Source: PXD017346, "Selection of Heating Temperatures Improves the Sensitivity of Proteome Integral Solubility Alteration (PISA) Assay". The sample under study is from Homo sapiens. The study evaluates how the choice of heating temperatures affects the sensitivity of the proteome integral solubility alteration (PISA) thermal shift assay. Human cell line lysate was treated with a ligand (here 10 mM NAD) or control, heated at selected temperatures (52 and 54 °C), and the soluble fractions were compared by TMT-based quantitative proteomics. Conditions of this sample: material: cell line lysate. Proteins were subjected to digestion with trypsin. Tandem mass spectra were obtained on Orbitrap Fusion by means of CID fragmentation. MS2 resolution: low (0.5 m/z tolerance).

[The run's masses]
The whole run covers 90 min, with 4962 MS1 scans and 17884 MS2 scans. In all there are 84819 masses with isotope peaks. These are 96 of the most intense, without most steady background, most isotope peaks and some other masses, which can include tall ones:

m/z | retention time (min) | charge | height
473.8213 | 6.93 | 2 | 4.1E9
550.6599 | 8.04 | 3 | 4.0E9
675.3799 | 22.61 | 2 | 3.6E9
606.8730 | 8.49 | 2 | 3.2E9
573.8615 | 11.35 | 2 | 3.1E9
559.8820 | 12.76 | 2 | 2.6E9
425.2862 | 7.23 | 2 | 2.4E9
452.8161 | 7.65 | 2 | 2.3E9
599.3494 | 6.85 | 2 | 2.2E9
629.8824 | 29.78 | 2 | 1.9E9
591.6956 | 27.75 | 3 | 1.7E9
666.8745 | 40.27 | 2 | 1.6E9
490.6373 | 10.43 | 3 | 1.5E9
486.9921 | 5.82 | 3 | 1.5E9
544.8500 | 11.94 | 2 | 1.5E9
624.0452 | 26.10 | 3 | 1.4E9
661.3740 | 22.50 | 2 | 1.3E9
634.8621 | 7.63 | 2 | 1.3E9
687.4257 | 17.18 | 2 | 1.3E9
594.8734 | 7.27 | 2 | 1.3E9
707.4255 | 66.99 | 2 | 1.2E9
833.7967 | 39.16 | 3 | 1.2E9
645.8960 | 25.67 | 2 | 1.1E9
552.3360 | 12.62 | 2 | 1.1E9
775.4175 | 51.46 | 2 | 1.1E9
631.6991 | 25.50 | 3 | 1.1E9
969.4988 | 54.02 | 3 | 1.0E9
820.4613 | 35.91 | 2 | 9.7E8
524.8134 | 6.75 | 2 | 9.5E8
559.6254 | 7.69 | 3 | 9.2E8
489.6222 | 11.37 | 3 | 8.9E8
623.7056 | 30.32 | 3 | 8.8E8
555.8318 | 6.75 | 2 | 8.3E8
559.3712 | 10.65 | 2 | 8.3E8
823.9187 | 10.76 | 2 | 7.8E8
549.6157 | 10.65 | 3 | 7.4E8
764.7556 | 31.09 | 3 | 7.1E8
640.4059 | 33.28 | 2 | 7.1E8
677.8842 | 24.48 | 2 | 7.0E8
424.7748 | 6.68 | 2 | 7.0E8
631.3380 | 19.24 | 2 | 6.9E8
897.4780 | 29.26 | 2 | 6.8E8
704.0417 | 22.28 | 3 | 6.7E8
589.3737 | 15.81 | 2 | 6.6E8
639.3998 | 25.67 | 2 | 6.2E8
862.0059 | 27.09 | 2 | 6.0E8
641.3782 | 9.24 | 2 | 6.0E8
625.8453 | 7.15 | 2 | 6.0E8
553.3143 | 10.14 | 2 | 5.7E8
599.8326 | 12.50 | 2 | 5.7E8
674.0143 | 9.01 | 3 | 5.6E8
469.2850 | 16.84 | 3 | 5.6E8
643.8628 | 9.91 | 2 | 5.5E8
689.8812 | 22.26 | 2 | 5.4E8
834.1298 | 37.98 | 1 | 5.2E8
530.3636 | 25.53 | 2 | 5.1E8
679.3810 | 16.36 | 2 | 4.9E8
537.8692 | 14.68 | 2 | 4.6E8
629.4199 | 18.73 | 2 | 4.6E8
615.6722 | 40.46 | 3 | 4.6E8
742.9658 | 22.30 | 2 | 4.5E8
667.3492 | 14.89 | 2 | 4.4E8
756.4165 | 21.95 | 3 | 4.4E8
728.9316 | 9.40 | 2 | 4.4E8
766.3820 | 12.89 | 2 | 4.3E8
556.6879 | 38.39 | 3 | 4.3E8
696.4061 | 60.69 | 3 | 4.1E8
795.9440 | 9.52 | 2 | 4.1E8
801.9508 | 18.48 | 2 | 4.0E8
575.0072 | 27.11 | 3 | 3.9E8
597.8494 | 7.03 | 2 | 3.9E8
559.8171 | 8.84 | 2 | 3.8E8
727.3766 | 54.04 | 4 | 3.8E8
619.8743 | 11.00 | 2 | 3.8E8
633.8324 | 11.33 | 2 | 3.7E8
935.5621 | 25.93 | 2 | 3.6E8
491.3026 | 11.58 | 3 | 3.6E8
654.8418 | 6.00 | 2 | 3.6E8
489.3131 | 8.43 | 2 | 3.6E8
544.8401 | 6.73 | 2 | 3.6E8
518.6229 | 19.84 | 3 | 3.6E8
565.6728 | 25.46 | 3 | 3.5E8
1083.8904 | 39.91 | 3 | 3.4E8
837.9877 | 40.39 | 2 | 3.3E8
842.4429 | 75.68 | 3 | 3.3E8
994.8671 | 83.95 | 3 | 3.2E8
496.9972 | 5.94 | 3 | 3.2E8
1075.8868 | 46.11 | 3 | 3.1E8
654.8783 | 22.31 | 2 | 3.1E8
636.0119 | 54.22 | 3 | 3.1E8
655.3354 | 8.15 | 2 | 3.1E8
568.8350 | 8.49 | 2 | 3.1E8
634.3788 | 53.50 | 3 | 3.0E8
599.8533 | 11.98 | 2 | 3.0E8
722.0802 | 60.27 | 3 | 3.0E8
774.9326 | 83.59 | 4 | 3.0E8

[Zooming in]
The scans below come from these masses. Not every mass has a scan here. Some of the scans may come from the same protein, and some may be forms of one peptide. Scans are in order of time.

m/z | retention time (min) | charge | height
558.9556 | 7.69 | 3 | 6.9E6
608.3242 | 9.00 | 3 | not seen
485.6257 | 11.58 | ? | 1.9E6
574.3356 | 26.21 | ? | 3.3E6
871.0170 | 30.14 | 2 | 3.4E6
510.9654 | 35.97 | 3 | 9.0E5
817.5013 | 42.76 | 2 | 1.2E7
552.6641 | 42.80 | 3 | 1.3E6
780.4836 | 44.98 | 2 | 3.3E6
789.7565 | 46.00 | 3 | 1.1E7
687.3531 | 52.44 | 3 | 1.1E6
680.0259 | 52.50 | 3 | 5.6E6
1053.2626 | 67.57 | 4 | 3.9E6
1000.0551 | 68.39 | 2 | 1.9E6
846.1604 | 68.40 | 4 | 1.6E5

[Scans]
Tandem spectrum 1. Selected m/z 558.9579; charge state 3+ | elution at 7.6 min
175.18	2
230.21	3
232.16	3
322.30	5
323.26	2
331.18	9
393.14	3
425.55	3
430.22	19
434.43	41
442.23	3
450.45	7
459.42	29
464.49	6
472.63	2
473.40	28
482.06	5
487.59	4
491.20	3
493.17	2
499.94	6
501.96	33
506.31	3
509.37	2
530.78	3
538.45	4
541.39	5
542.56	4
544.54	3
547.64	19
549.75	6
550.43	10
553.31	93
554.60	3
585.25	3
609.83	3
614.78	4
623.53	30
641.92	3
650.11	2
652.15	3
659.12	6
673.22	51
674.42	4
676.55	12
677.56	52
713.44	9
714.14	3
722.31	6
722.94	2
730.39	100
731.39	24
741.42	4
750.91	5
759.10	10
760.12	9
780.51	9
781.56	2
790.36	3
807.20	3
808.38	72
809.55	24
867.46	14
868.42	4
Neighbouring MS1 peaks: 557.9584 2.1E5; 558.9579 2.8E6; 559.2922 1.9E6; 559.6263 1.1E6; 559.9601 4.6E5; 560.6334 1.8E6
Sequences that fit: {"[TMT6plex]-YIGNMHGNEVVGR": "99%"}
From: Carboxypeptidase D (CPD, O75976)
Ion assignments:
175.18	2	y1
230.21	3	?
232.16	3	y2
322.30	5	?
323.26	2	?
331.18	9	y3
393.14	3	b1
425.55	3	?
430.22	19	y4
434.43	41	y8^2+
442.23	3	?
450.45	7	?
459.42	29	?
464.49	6	?
472.63	2	?
473.40	28	b6^2+
482.06	5	?
487.59	4	?
491.20	3	?
493.17	2	?
499.94	6	?
501.96	33	b7^2+
506.31	3	b2
509.37	2	?
530.78	3	?
538.45	4	?
541.39	5	?
542.56	4	?
544.54	3	?
547.64	19	?
549.75	6	?
550.43	10	?
553.31	93	p-H2O^3+
554.60	3	?
585.25	3	y11^2+
609.83	3	?
614.78	4	?
623.53	30	b9^2+
641.92	3	y12^2+
650.11	2	?
652.15	3	?
659.12	6	?
673.22	51	y6 or b10^2+
674.42	4	?
676.55	12	?
677.56	52	b4
713.44	9	b11-H2O^2+
714.14	3	?
722.31	6	b11^2+
722.94	2	?
730.39	100	y7
731.39	24	y7 13C
741.42	4	?
750.91	5	b12^2+
759.10	10	?
760.12	9	?
780.51	9	?
781.56	2	?
790.36	3	b5-H2O
807.20	3	?
808.38	72	b5
809.55	24	b5 13C
867.46	14	y8
868.42	4	y8 13C

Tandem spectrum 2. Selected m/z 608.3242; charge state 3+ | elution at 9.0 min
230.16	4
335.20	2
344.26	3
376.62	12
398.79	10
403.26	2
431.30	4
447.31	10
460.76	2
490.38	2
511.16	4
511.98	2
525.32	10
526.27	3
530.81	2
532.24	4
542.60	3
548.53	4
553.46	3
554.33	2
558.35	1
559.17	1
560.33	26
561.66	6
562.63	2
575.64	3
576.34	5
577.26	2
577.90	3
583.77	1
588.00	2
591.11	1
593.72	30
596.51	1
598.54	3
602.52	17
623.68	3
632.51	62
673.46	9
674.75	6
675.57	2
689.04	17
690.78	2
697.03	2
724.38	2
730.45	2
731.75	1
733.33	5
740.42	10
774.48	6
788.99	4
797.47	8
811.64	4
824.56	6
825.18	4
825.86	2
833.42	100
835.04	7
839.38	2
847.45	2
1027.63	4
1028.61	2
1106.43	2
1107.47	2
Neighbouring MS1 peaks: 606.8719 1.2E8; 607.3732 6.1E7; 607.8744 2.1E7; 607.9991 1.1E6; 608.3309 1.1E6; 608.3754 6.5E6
Sequences that fit: {"[TMT6plex]-NSEPAGLETPEAK[TMT6plex] with a sodium ion in place of a proton (+21.982 Da) (unlocalised)": "90%"}
From: Bifunctional glutamate/proline--tRNA ligase (EPRS1, P07814)
Ion assignments:
230.16	4	?
335.20	2	?
344.26	3	b1
376.62	12	?
398.79	10	?
403.26	2	?
431.30	4	b2
447.31	10	y2
460.76	2	?
490.38	2	?
511.16	4	?
511.98	2	?
525.32	10	b8^2+
526.27	3	?
530.81	2	?
532.24	4	a3
542.60	3	?
548.53	4	y8^2+
553.46	3	?
554.33	2	?
558.35	1	?
559.17	1	?
560.33	26	b3
561.66	6	?
562.63	2	?
575.64	3	?
576.34	5	?
577.26	2	?
577.90	3	?
583.77	1	?
588.00	2	?
591.11	1	?
593.72	30	?
596.51	1	?
598.54	3	?
602.52	17	p-H2O^3+
623.68	3	?
632.51	62	y10^2+
673.46	9	y4
674.75	6	?
675.57	2	?
689.04	17	b11^2+
690.78	2	?
697.03	2	?
724.38	2	?
730.45	2	?
731.75	1	?
733.33	5	?
740.42	10	y12^2+
774.48	6	y5
788.99	4	?
797.47	8	?
811.64	4	?
824.56	6	?
825.18	4	?
825.86	2	?
833.42	100	?
835.04	7	?
839.38	2	?
847.45	2	?
1027.63	4	?
1028.61	2	?
1106.43	2	?
1107.47	2	?

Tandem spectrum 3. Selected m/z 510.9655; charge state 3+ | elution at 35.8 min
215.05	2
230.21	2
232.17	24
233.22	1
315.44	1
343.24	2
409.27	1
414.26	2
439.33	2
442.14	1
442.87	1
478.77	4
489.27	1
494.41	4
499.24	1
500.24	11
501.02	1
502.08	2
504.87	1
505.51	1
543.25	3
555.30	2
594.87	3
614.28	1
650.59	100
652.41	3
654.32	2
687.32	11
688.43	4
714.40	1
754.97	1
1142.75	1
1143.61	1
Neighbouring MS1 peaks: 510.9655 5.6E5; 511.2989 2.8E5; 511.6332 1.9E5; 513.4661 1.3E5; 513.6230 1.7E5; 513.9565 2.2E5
Sequences that fit: {"[TMT6plex]-IVIVPSLNPDGR plus a sodium ion in place of a proton (+21.982 Da), site not determined": "90%"}
From: Carboxypeptidase D (CPD, O75976)
Ion assignments:
215.05	2	?
230.21	2	?
232.17	24	y2
233.22	1	?
315.44	1	?
343.24	2	?
409.27	1	?
414.26	2	?
439.33	2	y8^2+
442.14	1	?
442.87	1	?
478.77	4	?
489.27	1	?
494.41	4	?
499.24	1	?
500.24	11	?
501.02	1	?
502.08	2	?
504.87	1	?
505.51	1	?
543.25	3	?
555.30	2	b3
594.87	3	y11^2+
614.28	1	?
650.59	100	b10^2+
652.41	3	?
654.32	2	?
687.32	11	?
688.43	4	?
714.40	1	?
754.97	1	?
1142.75	1	?
1143.61	1	?

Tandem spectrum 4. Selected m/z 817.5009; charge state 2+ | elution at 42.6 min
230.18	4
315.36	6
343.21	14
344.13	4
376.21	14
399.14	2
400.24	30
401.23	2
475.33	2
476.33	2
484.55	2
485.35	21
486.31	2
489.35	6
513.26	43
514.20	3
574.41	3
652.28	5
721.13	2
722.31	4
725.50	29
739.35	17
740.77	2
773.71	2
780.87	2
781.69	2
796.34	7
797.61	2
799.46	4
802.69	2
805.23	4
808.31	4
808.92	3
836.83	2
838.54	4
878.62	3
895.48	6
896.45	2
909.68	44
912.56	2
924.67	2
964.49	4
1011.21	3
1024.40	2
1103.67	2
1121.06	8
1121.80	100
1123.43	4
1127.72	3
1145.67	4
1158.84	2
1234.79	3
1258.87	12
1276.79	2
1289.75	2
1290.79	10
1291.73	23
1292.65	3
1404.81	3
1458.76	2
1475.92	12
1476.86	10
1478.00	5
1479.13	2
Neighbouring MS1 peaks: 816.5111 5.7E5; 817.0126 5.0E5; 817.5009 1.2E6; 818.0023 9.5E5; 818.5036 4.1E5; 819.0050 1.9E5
Sequences that fit: {"[TMT6plex]-LGIPDAVSYIK[TMT6plex]": "99%"}
From: E3 UFM1-protein ligase 1 (UFL1, O94874)
Ion assignments:
230.18	4	?
315.36	6	a1
343.21	14	b1
344.13	4	?
376.21	14	y1
399.14	2	?
400.24	30	b2
401.23	2	b2 13C
475.33	2	?
476.33	2	?
484.55	2	?
485.35	21	a3
486.31	2	?
489.35	6	y2
513.26	43	b3
514.20	3	b3 13C
574.41	3	?
652.28	5	y3
721.13	2	?
722.31	4	y4-NH3
725.50	29	b5
739.35	17	y4
740.77	2	?
773.71	2	?
780.87	2	?
781.69	2	?
796.34	7	b6
797.61	2	?
799.46	4	?
802.69	2	?
805.23	4	?
808.31	4	?
808.92	3	?
836.83	2	?
838.54	4	y5
878.62	3	?
895.48	6	b7
896.45	2	b7 13C
909.68	44	y6
912.56	2	?
924.67	2	?
964.49	4	b8-H2O
1011.21	3	?
1024.40	2	y7
1103.67	2	y8-H2O
1121.06	8	?
1121.80	100	y8
1123.43	4	?
1127.72	3	b9-H2O
1145.67	4	b9
1158.84	2	?
1234.79	3	y9
1258.87	12	b10
1276.79	2	?
1289.75	2	?
1290.79	10	?
1291.73	23	y10
1292.65	3	y10 13C
1404.81	3	?
1458.76	2	?
1475.92	12	?
1476.86	10	?
1478.00	5	?
1479.13	2	?

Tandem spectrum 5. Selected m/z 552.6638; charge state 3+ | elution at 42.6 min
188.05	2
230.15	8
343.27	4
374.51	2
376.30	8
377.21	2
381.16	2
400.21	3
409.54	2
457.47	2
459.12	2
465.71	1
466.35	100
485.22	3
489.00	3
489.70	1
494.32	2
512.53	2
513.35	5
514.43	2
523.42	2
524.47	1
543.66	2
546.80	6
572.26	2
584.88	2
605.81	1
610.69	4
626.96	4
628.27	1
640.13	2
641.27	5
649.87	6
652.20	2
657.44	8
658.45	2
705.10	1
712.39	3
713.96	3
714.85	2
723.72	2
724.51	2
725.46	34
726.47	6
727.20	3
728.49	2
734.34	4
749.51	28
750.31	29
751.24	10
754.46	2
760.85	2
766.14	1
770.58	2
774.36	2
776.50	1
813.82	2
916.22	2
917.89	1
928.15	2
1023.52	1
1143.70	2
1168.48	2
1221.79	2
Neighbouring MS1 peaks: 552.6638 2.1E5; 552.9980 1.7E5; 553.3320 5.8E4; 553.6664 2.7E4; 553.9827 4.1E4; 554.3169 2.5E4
Sequences that fit: none found

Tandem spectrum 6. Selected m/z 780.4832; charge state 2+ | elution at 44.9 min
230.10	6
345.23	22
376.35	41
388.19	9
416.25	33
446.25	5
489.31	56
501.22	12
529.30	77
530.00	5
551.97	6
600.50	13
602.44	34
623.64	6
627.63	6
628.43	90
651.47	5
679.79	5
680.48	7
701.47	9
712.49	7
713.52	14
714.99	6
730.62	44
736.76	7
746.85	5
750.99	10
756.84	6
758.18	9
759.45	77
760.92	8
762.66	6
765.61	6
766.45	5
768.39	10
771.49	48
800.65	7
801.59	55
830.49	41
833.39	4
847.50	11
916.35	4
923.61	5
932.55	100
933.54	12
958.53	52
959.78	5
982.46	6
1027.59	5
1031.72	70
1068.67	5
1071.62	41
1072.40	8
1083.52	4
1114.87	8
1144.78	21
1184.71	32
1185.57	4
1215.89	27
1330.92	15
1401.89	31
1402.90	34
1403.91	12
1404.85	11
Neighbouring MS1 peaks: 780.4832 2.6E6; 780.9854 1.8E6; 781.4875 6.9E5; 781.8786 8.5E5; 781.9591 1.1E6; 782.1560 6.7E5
Sequences that fit: {"[TMT6plex]-DALVMAQILK[TMT6plex]": "99%"}
From: Transcription initiation factor TFIID subunit 9B (TAF9B, Q9HBM6)
Ion assignments:
230.10	6	?
345.23	22	b1
376.35	41	y1
388.19	9	a2
416.25	33	b2
446.25	5	?
489.31	56	y2
501.22	12	a3
529.30	77	b3
530.00	5	?
551.97	6	?
600.50	13	a4
602.44	34	y3
623.64	6	?
627.63	6	?
628.43	90	b4
651.47	5	?
679.79	5	?
680.48	7	?
701.47	9	?
712.49	7	y4-H2O
713.52	14	y4-NH3
714.99	6	?
730.62	44	y4
736.76	7	?
746.85	5	?
750.99	10	?
756.84	6	?
758.18	9	?
759.45	77	b5
760.92	8	?
762.66	6	?
765.61	6	?
766.45	5	?
768.39	10	?
771.49	48	p-H2O^2+
800.65	7	?
801.59	55	y5
830.49	41	b6
833.39	4	?
847.50	11	?
916.35	4	?
923.61	5	?
932.55	100	y6
933.54	12	y6 13C
958.53	52	b7
959.78	5	?
982.46	6	?
1027.59	5	?
1031.72	70	y7
1068.67	5	?
1071.62	41	b8
1072.40	8	?
1083.52	4	?
1114.87	8	?
1144.78	21	y8
1184.71	32	b9
1185.57	4	b9 13C
1215.89	27	y9
1330.92	15	?
1401.89	31	?
1402.90	34	?
1403.91	12	?
1404.85	11	?

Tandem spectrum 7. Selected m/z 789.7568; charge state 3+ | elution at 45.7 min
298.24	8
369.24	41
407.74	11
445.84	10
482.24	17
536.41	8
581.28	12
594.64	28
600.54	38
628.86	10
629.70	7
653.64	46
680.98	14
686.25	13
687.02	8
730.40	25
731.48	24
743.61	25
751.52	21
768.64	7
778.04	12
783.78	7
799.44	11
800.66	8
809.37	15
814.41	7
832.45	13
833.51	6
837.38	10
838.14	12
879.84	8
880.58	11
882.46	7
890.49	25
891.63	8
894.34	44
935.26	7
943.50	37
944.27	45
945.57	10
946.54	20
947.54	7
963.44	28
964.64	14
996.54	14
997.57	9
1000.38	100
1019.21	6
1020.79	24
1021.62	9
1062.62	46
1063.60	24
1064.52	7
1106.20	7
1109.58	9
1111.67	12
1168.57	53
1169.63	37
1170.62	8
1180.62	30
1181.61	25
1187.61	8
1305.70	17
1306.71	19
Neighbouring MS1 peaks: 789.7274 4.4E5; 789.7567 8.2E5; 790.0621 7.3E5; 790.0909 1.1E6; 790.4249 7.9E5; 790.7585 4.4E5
Sequences that fit: {"[TMT6plex]-TIGVMTMVHGDNMGLVLPPR": "99%"}
From: Bifunctional glutamate/proline--tRNA ligase (EPRS1, P07814)
Ion assignments:
298.24	8	?
369.24	41	y3
407.74	11	?
445.84	10	?
482.24	17	y4
536.41	8	?
581.28	12	y5
594.64	28	?
600.54	38	b9^2+ or b4
628.86	10	b10^2+
629.70	7	?
653.64	46	y12^2+
680.98	14	?
686.25	13	b11^2+
687.02	8	?
730.40	25	?
731.48	24	?
743.61	25	b12^2+
751.52	21	y7
768.64	7	y14^2+
778.04	12	?
783.78	7	p-H2O^3+
799.44	11	?
800.66	8	?
809.37	15	?
814.41	7	b6-H2O
832.45	13	b6
833.51	6	b6 13C
837.38	10	b14^2+
838.14	12	?
879.84	8	?
880.58	11	?
882.46	7	y8
890.49	25	?
891.63	8	?
894.34	44	b15^2+
935.26	7	?
943.50	37	b16^2+
944.27	45	?
945.57	10	b7-H2O
946.54	20	?
947.54	7	?
963.44	28	b7
964.64	14	b7 13C
996.54	14	y9
997.57	9	y9 13C
1000.38	100	b17^2+
1019.21	6	y19^2+
1020.79	24	?
1021.62	9	?
1062.62	46	b8
1063.60	24	b8 13C
1064.52	7	?
1106.20	7	?
1109.58	9	?
1111.67	12	y10
1168.57	53	y11
1169.63	37	y11 13C
1170.62	8	?
1180.62	30	?
1181.61	25	?
1187.61	8	?
1305.70	17	y12
1306.71	19	?

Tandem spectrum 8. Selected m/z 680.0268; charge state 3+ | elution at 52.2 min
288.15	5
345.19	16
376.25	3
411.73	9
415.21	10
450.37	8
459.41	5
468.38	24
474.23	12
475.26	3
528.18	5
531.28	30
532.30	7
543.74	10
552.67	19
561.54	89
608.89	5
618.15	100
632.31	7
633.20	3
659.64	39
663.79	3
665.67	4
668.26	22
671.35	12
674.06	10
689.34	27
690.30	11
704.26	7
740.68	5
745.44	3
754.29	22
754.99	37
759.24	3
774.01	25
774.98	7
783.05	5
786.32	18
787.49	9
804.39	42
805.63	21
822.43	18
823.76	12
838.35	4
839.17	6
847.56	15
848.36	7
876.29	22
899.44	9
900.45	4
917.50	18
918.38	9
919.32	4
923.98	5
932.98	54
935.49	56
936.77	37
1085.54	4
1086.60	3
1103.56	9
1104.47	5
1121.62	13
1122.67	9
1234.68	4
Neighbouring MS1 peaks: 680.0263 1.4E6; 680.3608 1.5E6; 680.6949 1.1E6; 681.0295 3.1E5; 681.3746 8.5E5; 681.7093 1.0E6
Sequences that fit: {"[TMT6plex]-VQAMYIWIDGTGEGLR": "99%"}
From: Glutamine synthetase (GLUL, P15104)
Ion assignments:
288.15	5	y2
345.19	16	y3
376.25	3	?
411.73	9	b5^2+
415.21	10	?
450.37	8	y9-H2O^2+
459.41	5	y9^2+
468.38	24	b6^2+
474.23	12	y4
475.26	3	y4 13C
528.18	5	b3
531.28	30	y5
532.30	7	y5 13C
543.74	10	y10-NH3^2+ or y10-H2O^2+
552.67	19	y10^2+
561.54	89	b7^2+
608.89	5	?
618.15	100	b8^2+
632.31	7	y6
633.20	3	y6 13C
659.64	39	?
663.79	3	?
665.67	4	?
668.26	22	?
671.35	12	y7-H2O
674.06	10	p-H2O^3+
689.34	27	y7
690.30	11	?
704.26	7	?
740.68	5	?
745.44	3	b11-H2O^2+
754.29	22	b11^2+
754.99	37	?
759.24	3	?
774.01	25	b12-H2O^2+
774.98	7	?
783.05	5	?
786.32	18	y8-H2O
787.49	9	y8-H2O 13C
804.39	42	y8
805.63	21	?
822.43	18	b5
823.76	12	?
838.35	4	?
839.17	6	?
847.56	15	b13^2+
848.36	7	?
876.29	22	b14^2+
899.44	9	y9-H2O
900.45	4	?
917.50	18	y9
918.38	9	y9 13C
919.32	4	?
923.98	5	?
932.98	54	b15^2+
935.49	56	b6
936.77	37	?
1085.54	4	y10-H2O
1086.60	3	y10-H2O 13C
1103.56	9	y10
1104.47	5	?
1121.62	13	b7
1122.67	9	b7 13C
1234.68	4	b8

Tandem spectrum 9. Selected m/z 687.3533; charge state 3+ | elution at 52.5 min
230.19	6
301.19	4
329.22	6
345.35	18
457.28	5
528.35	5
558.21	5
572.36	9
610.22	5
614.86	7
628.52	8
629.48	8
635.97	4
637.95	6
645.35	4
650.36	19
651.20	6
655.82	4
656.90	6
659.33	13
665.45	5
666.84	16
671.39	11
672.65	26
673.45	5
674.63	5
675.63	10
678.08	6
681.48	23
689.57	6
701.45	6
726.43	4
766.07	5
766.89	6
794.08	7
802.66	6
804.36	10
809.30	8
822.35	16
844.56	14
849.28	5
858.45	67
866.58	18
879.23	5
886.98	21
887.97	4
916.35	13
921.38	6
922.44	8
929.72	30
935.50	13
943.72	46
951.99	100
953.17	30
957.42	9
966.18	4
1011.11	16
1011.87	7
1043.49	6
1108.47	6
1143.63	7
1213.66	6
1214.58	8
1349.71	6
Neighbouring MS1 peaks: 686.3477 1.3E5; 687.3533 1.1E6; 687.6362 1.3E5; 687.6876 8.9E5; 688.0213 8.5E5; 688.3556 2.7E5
Relative to scan 8, the neutral mass is about 21.98 Da heavier. Shared peaks include scan 8's b3, b5 and b6. Moved by the same mass, divided by the ion's charge: that scan's b13^2+ to 858.45, b14^2+ to 886.98, b15^2+ to 943.72.
Sequences that fit: {"[TMT6plex]-VQAMYIWIDGTGEGLR + a sodium ion in place of a proton (+21.982 Da) (site open)": "90%"}
From: Glutamine synthetase (GLUL, P15104)
Ion assignments:
230.19	6	?
301.19	4	a1
329.22	6	b1
345.35	18	y3 or y7^2+
457.28	5	b2
528.35	5	b3
558.21	5	?
572.36	9	?
610.22	5	?
614.86	7	?
628.52	8	?
629.48	8	?
635.97	4	?
637.95	6	?
645.35	4	?
650.36	19	?
651.20	6	?
655.82	4	?
656.90	6	?
659.33	13	b4
665.45	5	?
666.84	16	?
671.39	11	y7-H2O
672.65	26	?
673.45	5	?
674.63	5	?
675.63	10	?
678.08	6	?
681.48	23	p-H2O^3+
689.57	6	?
701.45	6	y12^2+
726.43	4	?
766.07	5	?
766.89	6	y13^2+
794.08	7	?
802.66	6	y14^2+
804.36	10	b5-H2O
809.30	8	y8-NH3
822.35	16	b5
844.56	14	?
849.28	5	?
858.45	67	b13^2+
866.58	18	y15^2+
879.23	5	?
886.98	21	b14^2+
887.97	4	?
916.35	13	?
921.38	6	y9-H2O
922.44	8	y9-NH3
929.72	30	?
935.50	13	b6
943.72	46	b15^2+
951.99	100	?
953.17	30	?
957.42	9	?
966.18	4	?
1011.11	16	?
1011.87	7	?
1043.49	6	?
1108.47	6	y10-NH3
1143.63	7	?
1213.66	6	?
1214.58	8	?
1349.71	6	?

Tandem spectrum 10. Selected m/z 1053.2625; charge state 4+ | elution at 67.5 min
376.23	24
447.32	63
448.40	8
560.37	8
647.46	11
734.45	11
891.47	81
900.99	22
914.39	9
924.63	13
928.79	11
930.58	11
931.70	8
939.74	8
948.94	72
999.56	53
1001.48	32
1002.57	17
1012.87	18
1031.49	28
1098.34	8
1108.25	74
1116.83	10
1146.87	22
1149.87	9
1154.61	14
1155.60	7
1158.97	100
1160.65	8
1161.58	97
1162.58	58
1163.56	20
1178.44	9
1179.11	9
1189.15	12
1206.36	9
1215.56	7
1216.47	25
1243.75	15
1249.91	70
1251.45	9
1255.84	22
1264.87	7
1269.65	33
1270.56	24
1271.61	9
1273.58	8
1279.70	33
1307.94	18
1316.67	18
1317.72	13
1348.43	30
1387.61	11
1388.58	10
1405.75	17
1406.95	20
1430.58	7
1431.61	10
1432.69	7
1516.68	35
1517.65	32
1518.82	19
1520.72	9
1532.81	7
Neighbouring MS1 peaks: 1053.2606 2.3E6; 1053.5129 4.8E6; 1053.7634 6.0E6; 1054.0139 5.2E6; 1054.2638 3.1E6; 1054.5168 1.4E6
Sequences that fit: {"[TMT6plex]-WYTSYAC[Carbamidomethyl]PEEPLEC[Carbamidomethyl]VVTDPSTLEQYDLSSLAK[TMT6plex]": "90%"}
From: Cation-independent mannose-6-phosphate receptor (IGF2R, P11717)
Ion assignments:
376.23	24	y1
447.32	63	y2
448.40	8	y2 13C
560.37	8	y3
647.46	11	y4
734.45	11	y5
891.47	81	y14^2+
900.99	22	?
914.39	9	?
924.63	13	?
928.79	11	?
930.58	11	b5
931.70	8	b5 13C
939.74	8	?
948.94	72	?
999.56	53	?
1001.48	32	b6
1002.57	17	b6 13C
1012.87	18	?
1031.49	28	?
1098.34	8	y18^2+
1108.25	74	?
1116.83	10	?
1146.87	22	?
1149.87	9	?
1154.61	14	?
1155.60	7	?
1158.97	100	?
1160.65	8	?
1161.58	97	b7
1162.58	58	b7 13C
1163.56	20	?
1178.44	9	y19^2+
1179.11	9	?
1189.15	12	?
1206.36	9	?
1215.56	7	b18^2+
1216.47	25	?
1243.75	15	?
1249.91	70	?
1251.45	9	?
1255.84	22	?
1264.87	7	?
1269.65	33	?
1270.56	24	?
1271.61	9	?
1273.58	8	?
1279.70	33	?
1307.94	18	b20^2+
1316.67	18	?
1317.72	13	?
1348.43	30	?
1387.61	11	b9
1388.58	10	b9 13C
1405.75	17	b22-H2O^2+
1406.95	20	?
1430.58	7	?
1431.61	10	?
1432.69	7	?
1516.68	35	b10
1517.65	32	b10 13C
1518.82	19	?
1520.72	9	?
1532.81	7	?

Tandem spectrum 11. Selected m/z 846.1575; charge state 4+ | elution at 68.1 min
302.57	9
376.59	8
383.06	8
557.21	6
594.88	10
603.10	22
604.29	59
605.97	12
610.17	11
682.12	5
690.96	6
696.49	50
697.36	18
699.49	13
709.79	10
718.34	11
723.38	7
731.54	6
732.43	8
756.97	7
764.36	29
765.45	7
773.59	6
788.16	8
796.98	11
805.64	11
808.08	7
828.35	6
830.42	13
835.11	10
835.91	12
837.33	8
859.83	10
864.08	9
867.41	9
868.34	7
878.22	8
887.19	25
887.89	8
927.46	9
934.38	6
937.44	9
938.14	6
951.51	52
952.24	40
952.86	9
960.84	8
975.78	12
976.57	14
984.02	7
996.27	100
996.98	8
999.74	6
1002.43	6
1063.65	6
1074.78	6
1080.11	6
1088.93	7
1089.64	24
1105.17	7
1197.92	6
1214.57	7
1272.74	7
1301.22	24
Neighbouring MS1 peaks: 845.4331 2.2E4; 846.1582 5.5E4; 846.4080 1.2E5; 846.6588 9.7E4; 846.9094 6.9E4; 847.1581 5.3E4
Sequences that fit: {"[TMT6plex]-PMFISAVEDC[Carbamidomethyl]EYTFAWPTATAC[Carbamidomethyl]PMK[TMT6plex]": "99%"}
From: Cation-independent mannose-6-phosphate receptor (IGF2R, P11717)
Ion assignments:
302.57	9	y3^2+
376.59	8	?
383.06	8	?
557.21	6	?
594.88	10	?
603.10	22	?
604.29	59	y3
605.97	12	?
610.17	11	?
682.12	5	?
690.96	6	?
696.49	50	y10^2+
697.36	18	?
699.49	13	?
709.79	10	?
718.34	11	b4
723.38	7	?
731.54	6	?
732.43	8	?
756.97	7	?
764.36	29	y4
765.45	7	y4 13C
773.59	6	?
788.16	8	?
796.98	11	?
805.64	11	y12^2+ or b5
808.08	7	?
828.35	6	?
830.42	13	?
835.11	10	?
835.91	12	?
837.33	8	?
859.83	10	?
864.08	9	?
867.41	9	?
868.34	7	?
878.22	8	?
887.19	25	b13^2+
887.89	8	?
927.46	9	?
934.38	6	?
937.44	9	y14^2+
938.14	6	?
951.51	52	b14-H2O^2+
952.24	40	?
952.86	9	?
960.84	8	?
975.78	12	?
976.57	14	?
984.02	7	?
996.27	100	b15^2+
996.98	8	?
999.74	6	?
1002.43	6	?
1063.65	6	?
1074.78	6	?
1080.11	6	b16-H2O^2+
1088.93	7	b16^2+
1089.64	24	?
1105.17	7	?
1197.92	6	?
1214.57	7	b19-H2O^2+
1272.74	7	?
1301.22	24	?

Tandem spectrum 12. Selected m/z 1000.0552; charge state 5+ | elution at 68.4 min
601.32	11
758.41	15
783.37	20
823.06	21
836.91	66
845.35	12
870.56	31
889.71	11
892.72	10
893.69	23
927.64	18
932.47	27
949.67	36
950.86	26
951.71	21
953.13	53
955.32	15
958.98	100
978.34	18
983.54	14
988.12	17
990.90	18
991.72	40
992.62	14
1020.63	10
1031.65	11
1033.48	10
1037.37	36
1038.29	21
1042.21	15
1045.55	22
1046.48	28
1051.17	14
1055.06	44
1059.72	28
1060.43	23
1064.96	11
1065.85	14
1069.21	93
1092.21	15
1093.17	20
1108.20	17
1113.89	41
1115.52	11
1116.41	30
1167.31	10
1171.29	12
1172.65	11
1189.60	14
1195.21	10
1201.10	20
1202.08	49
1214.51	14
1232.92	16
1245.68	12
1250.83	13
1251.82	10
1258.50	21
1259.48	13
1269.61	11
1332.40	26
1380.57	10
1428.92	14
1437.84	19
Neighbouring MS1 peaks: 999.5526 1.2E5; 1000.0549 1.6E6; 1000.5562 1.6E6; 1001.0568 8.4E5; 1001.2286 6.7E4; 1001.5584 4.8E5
Sequences that fit: no confident match

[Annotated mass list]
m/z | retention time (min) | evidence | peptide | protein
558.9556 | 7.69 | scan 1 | [TMT6plex]-YIGNMHGNEVVGR | CPD
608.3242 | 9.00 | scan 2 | [TMT6plex]-NSEPAGLETPEAK[TMT6plex] and a sodium ion in place of a proton (+21.982 Da), position not fixed by the fragments | EPRS1
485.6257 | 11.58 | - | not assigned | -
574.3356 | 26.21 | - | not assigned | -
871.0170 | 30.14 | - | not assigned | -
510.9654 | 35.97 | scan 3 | [TMT6plex]-IVIVPSLNPDGR, carrying a sodium ion in place of a proton (+21.982 Da) at an undetermined site | CPD
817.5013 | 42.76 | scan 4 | [TMT6plex]-LGIPDAVSYIK[TMT6plex] | UFL1
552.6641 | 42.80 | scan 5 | not assigned | -
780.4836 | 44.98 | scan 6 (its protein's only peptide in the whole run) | [TMT6plex]-DALVMAQILK[TMT6plex] | TAF9B (rests on one peptide)
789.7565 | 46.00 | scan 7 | [TMT6plex]-TIGVMTMVHGDNMGLVLPPR | EPRS1
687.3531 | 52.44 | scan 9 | [TMT6plex]-VQAMYIWIDGTGEGLR plus a sodium ion in place of a proton (+21.982 Da), site not determined | GLUL
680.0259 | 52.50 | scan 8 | [TMT6plex]-VQAMYIWIDGTGEGLR | GLUL
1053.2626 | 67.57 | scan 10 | [TMT6plex]-WYTSYAC[Carbamidomethyl]PEEPLEC[Carbamidomethyl]VVTDPSTLEQYDLSSLAK[TMT6plex] | IGF2R
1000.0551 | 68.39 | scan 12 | not assigned | -
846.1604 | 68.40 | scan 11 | [TMT6plex]-PMFISAVEDC[Carbamidomethyl]EYTFAWPTATAC[Carbamidomethyl]PMK[TMT6plex] | IGF2R

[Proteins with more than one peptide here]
- Scans 1 and 3: 2 peptides of Carboxypeptidase D (CPD, O75976). These scans cover residues 559-571 and 1030-1041 of its 1380 residues.
- Scans 2 and 7: 2 peptides of Bifunctional glutamate/proline--tRNA ligase (EPRS1, P07814). These scans cover residues 890-902 and 1279-1298 of its 1512 residues.
- Scans 10 and 11: 2 peptides of Cation-independent mannose-6-phosphate receptor (IGF2R, P11717). These scans cover residues 754-785 and 1485-1509 of its 2491 residues.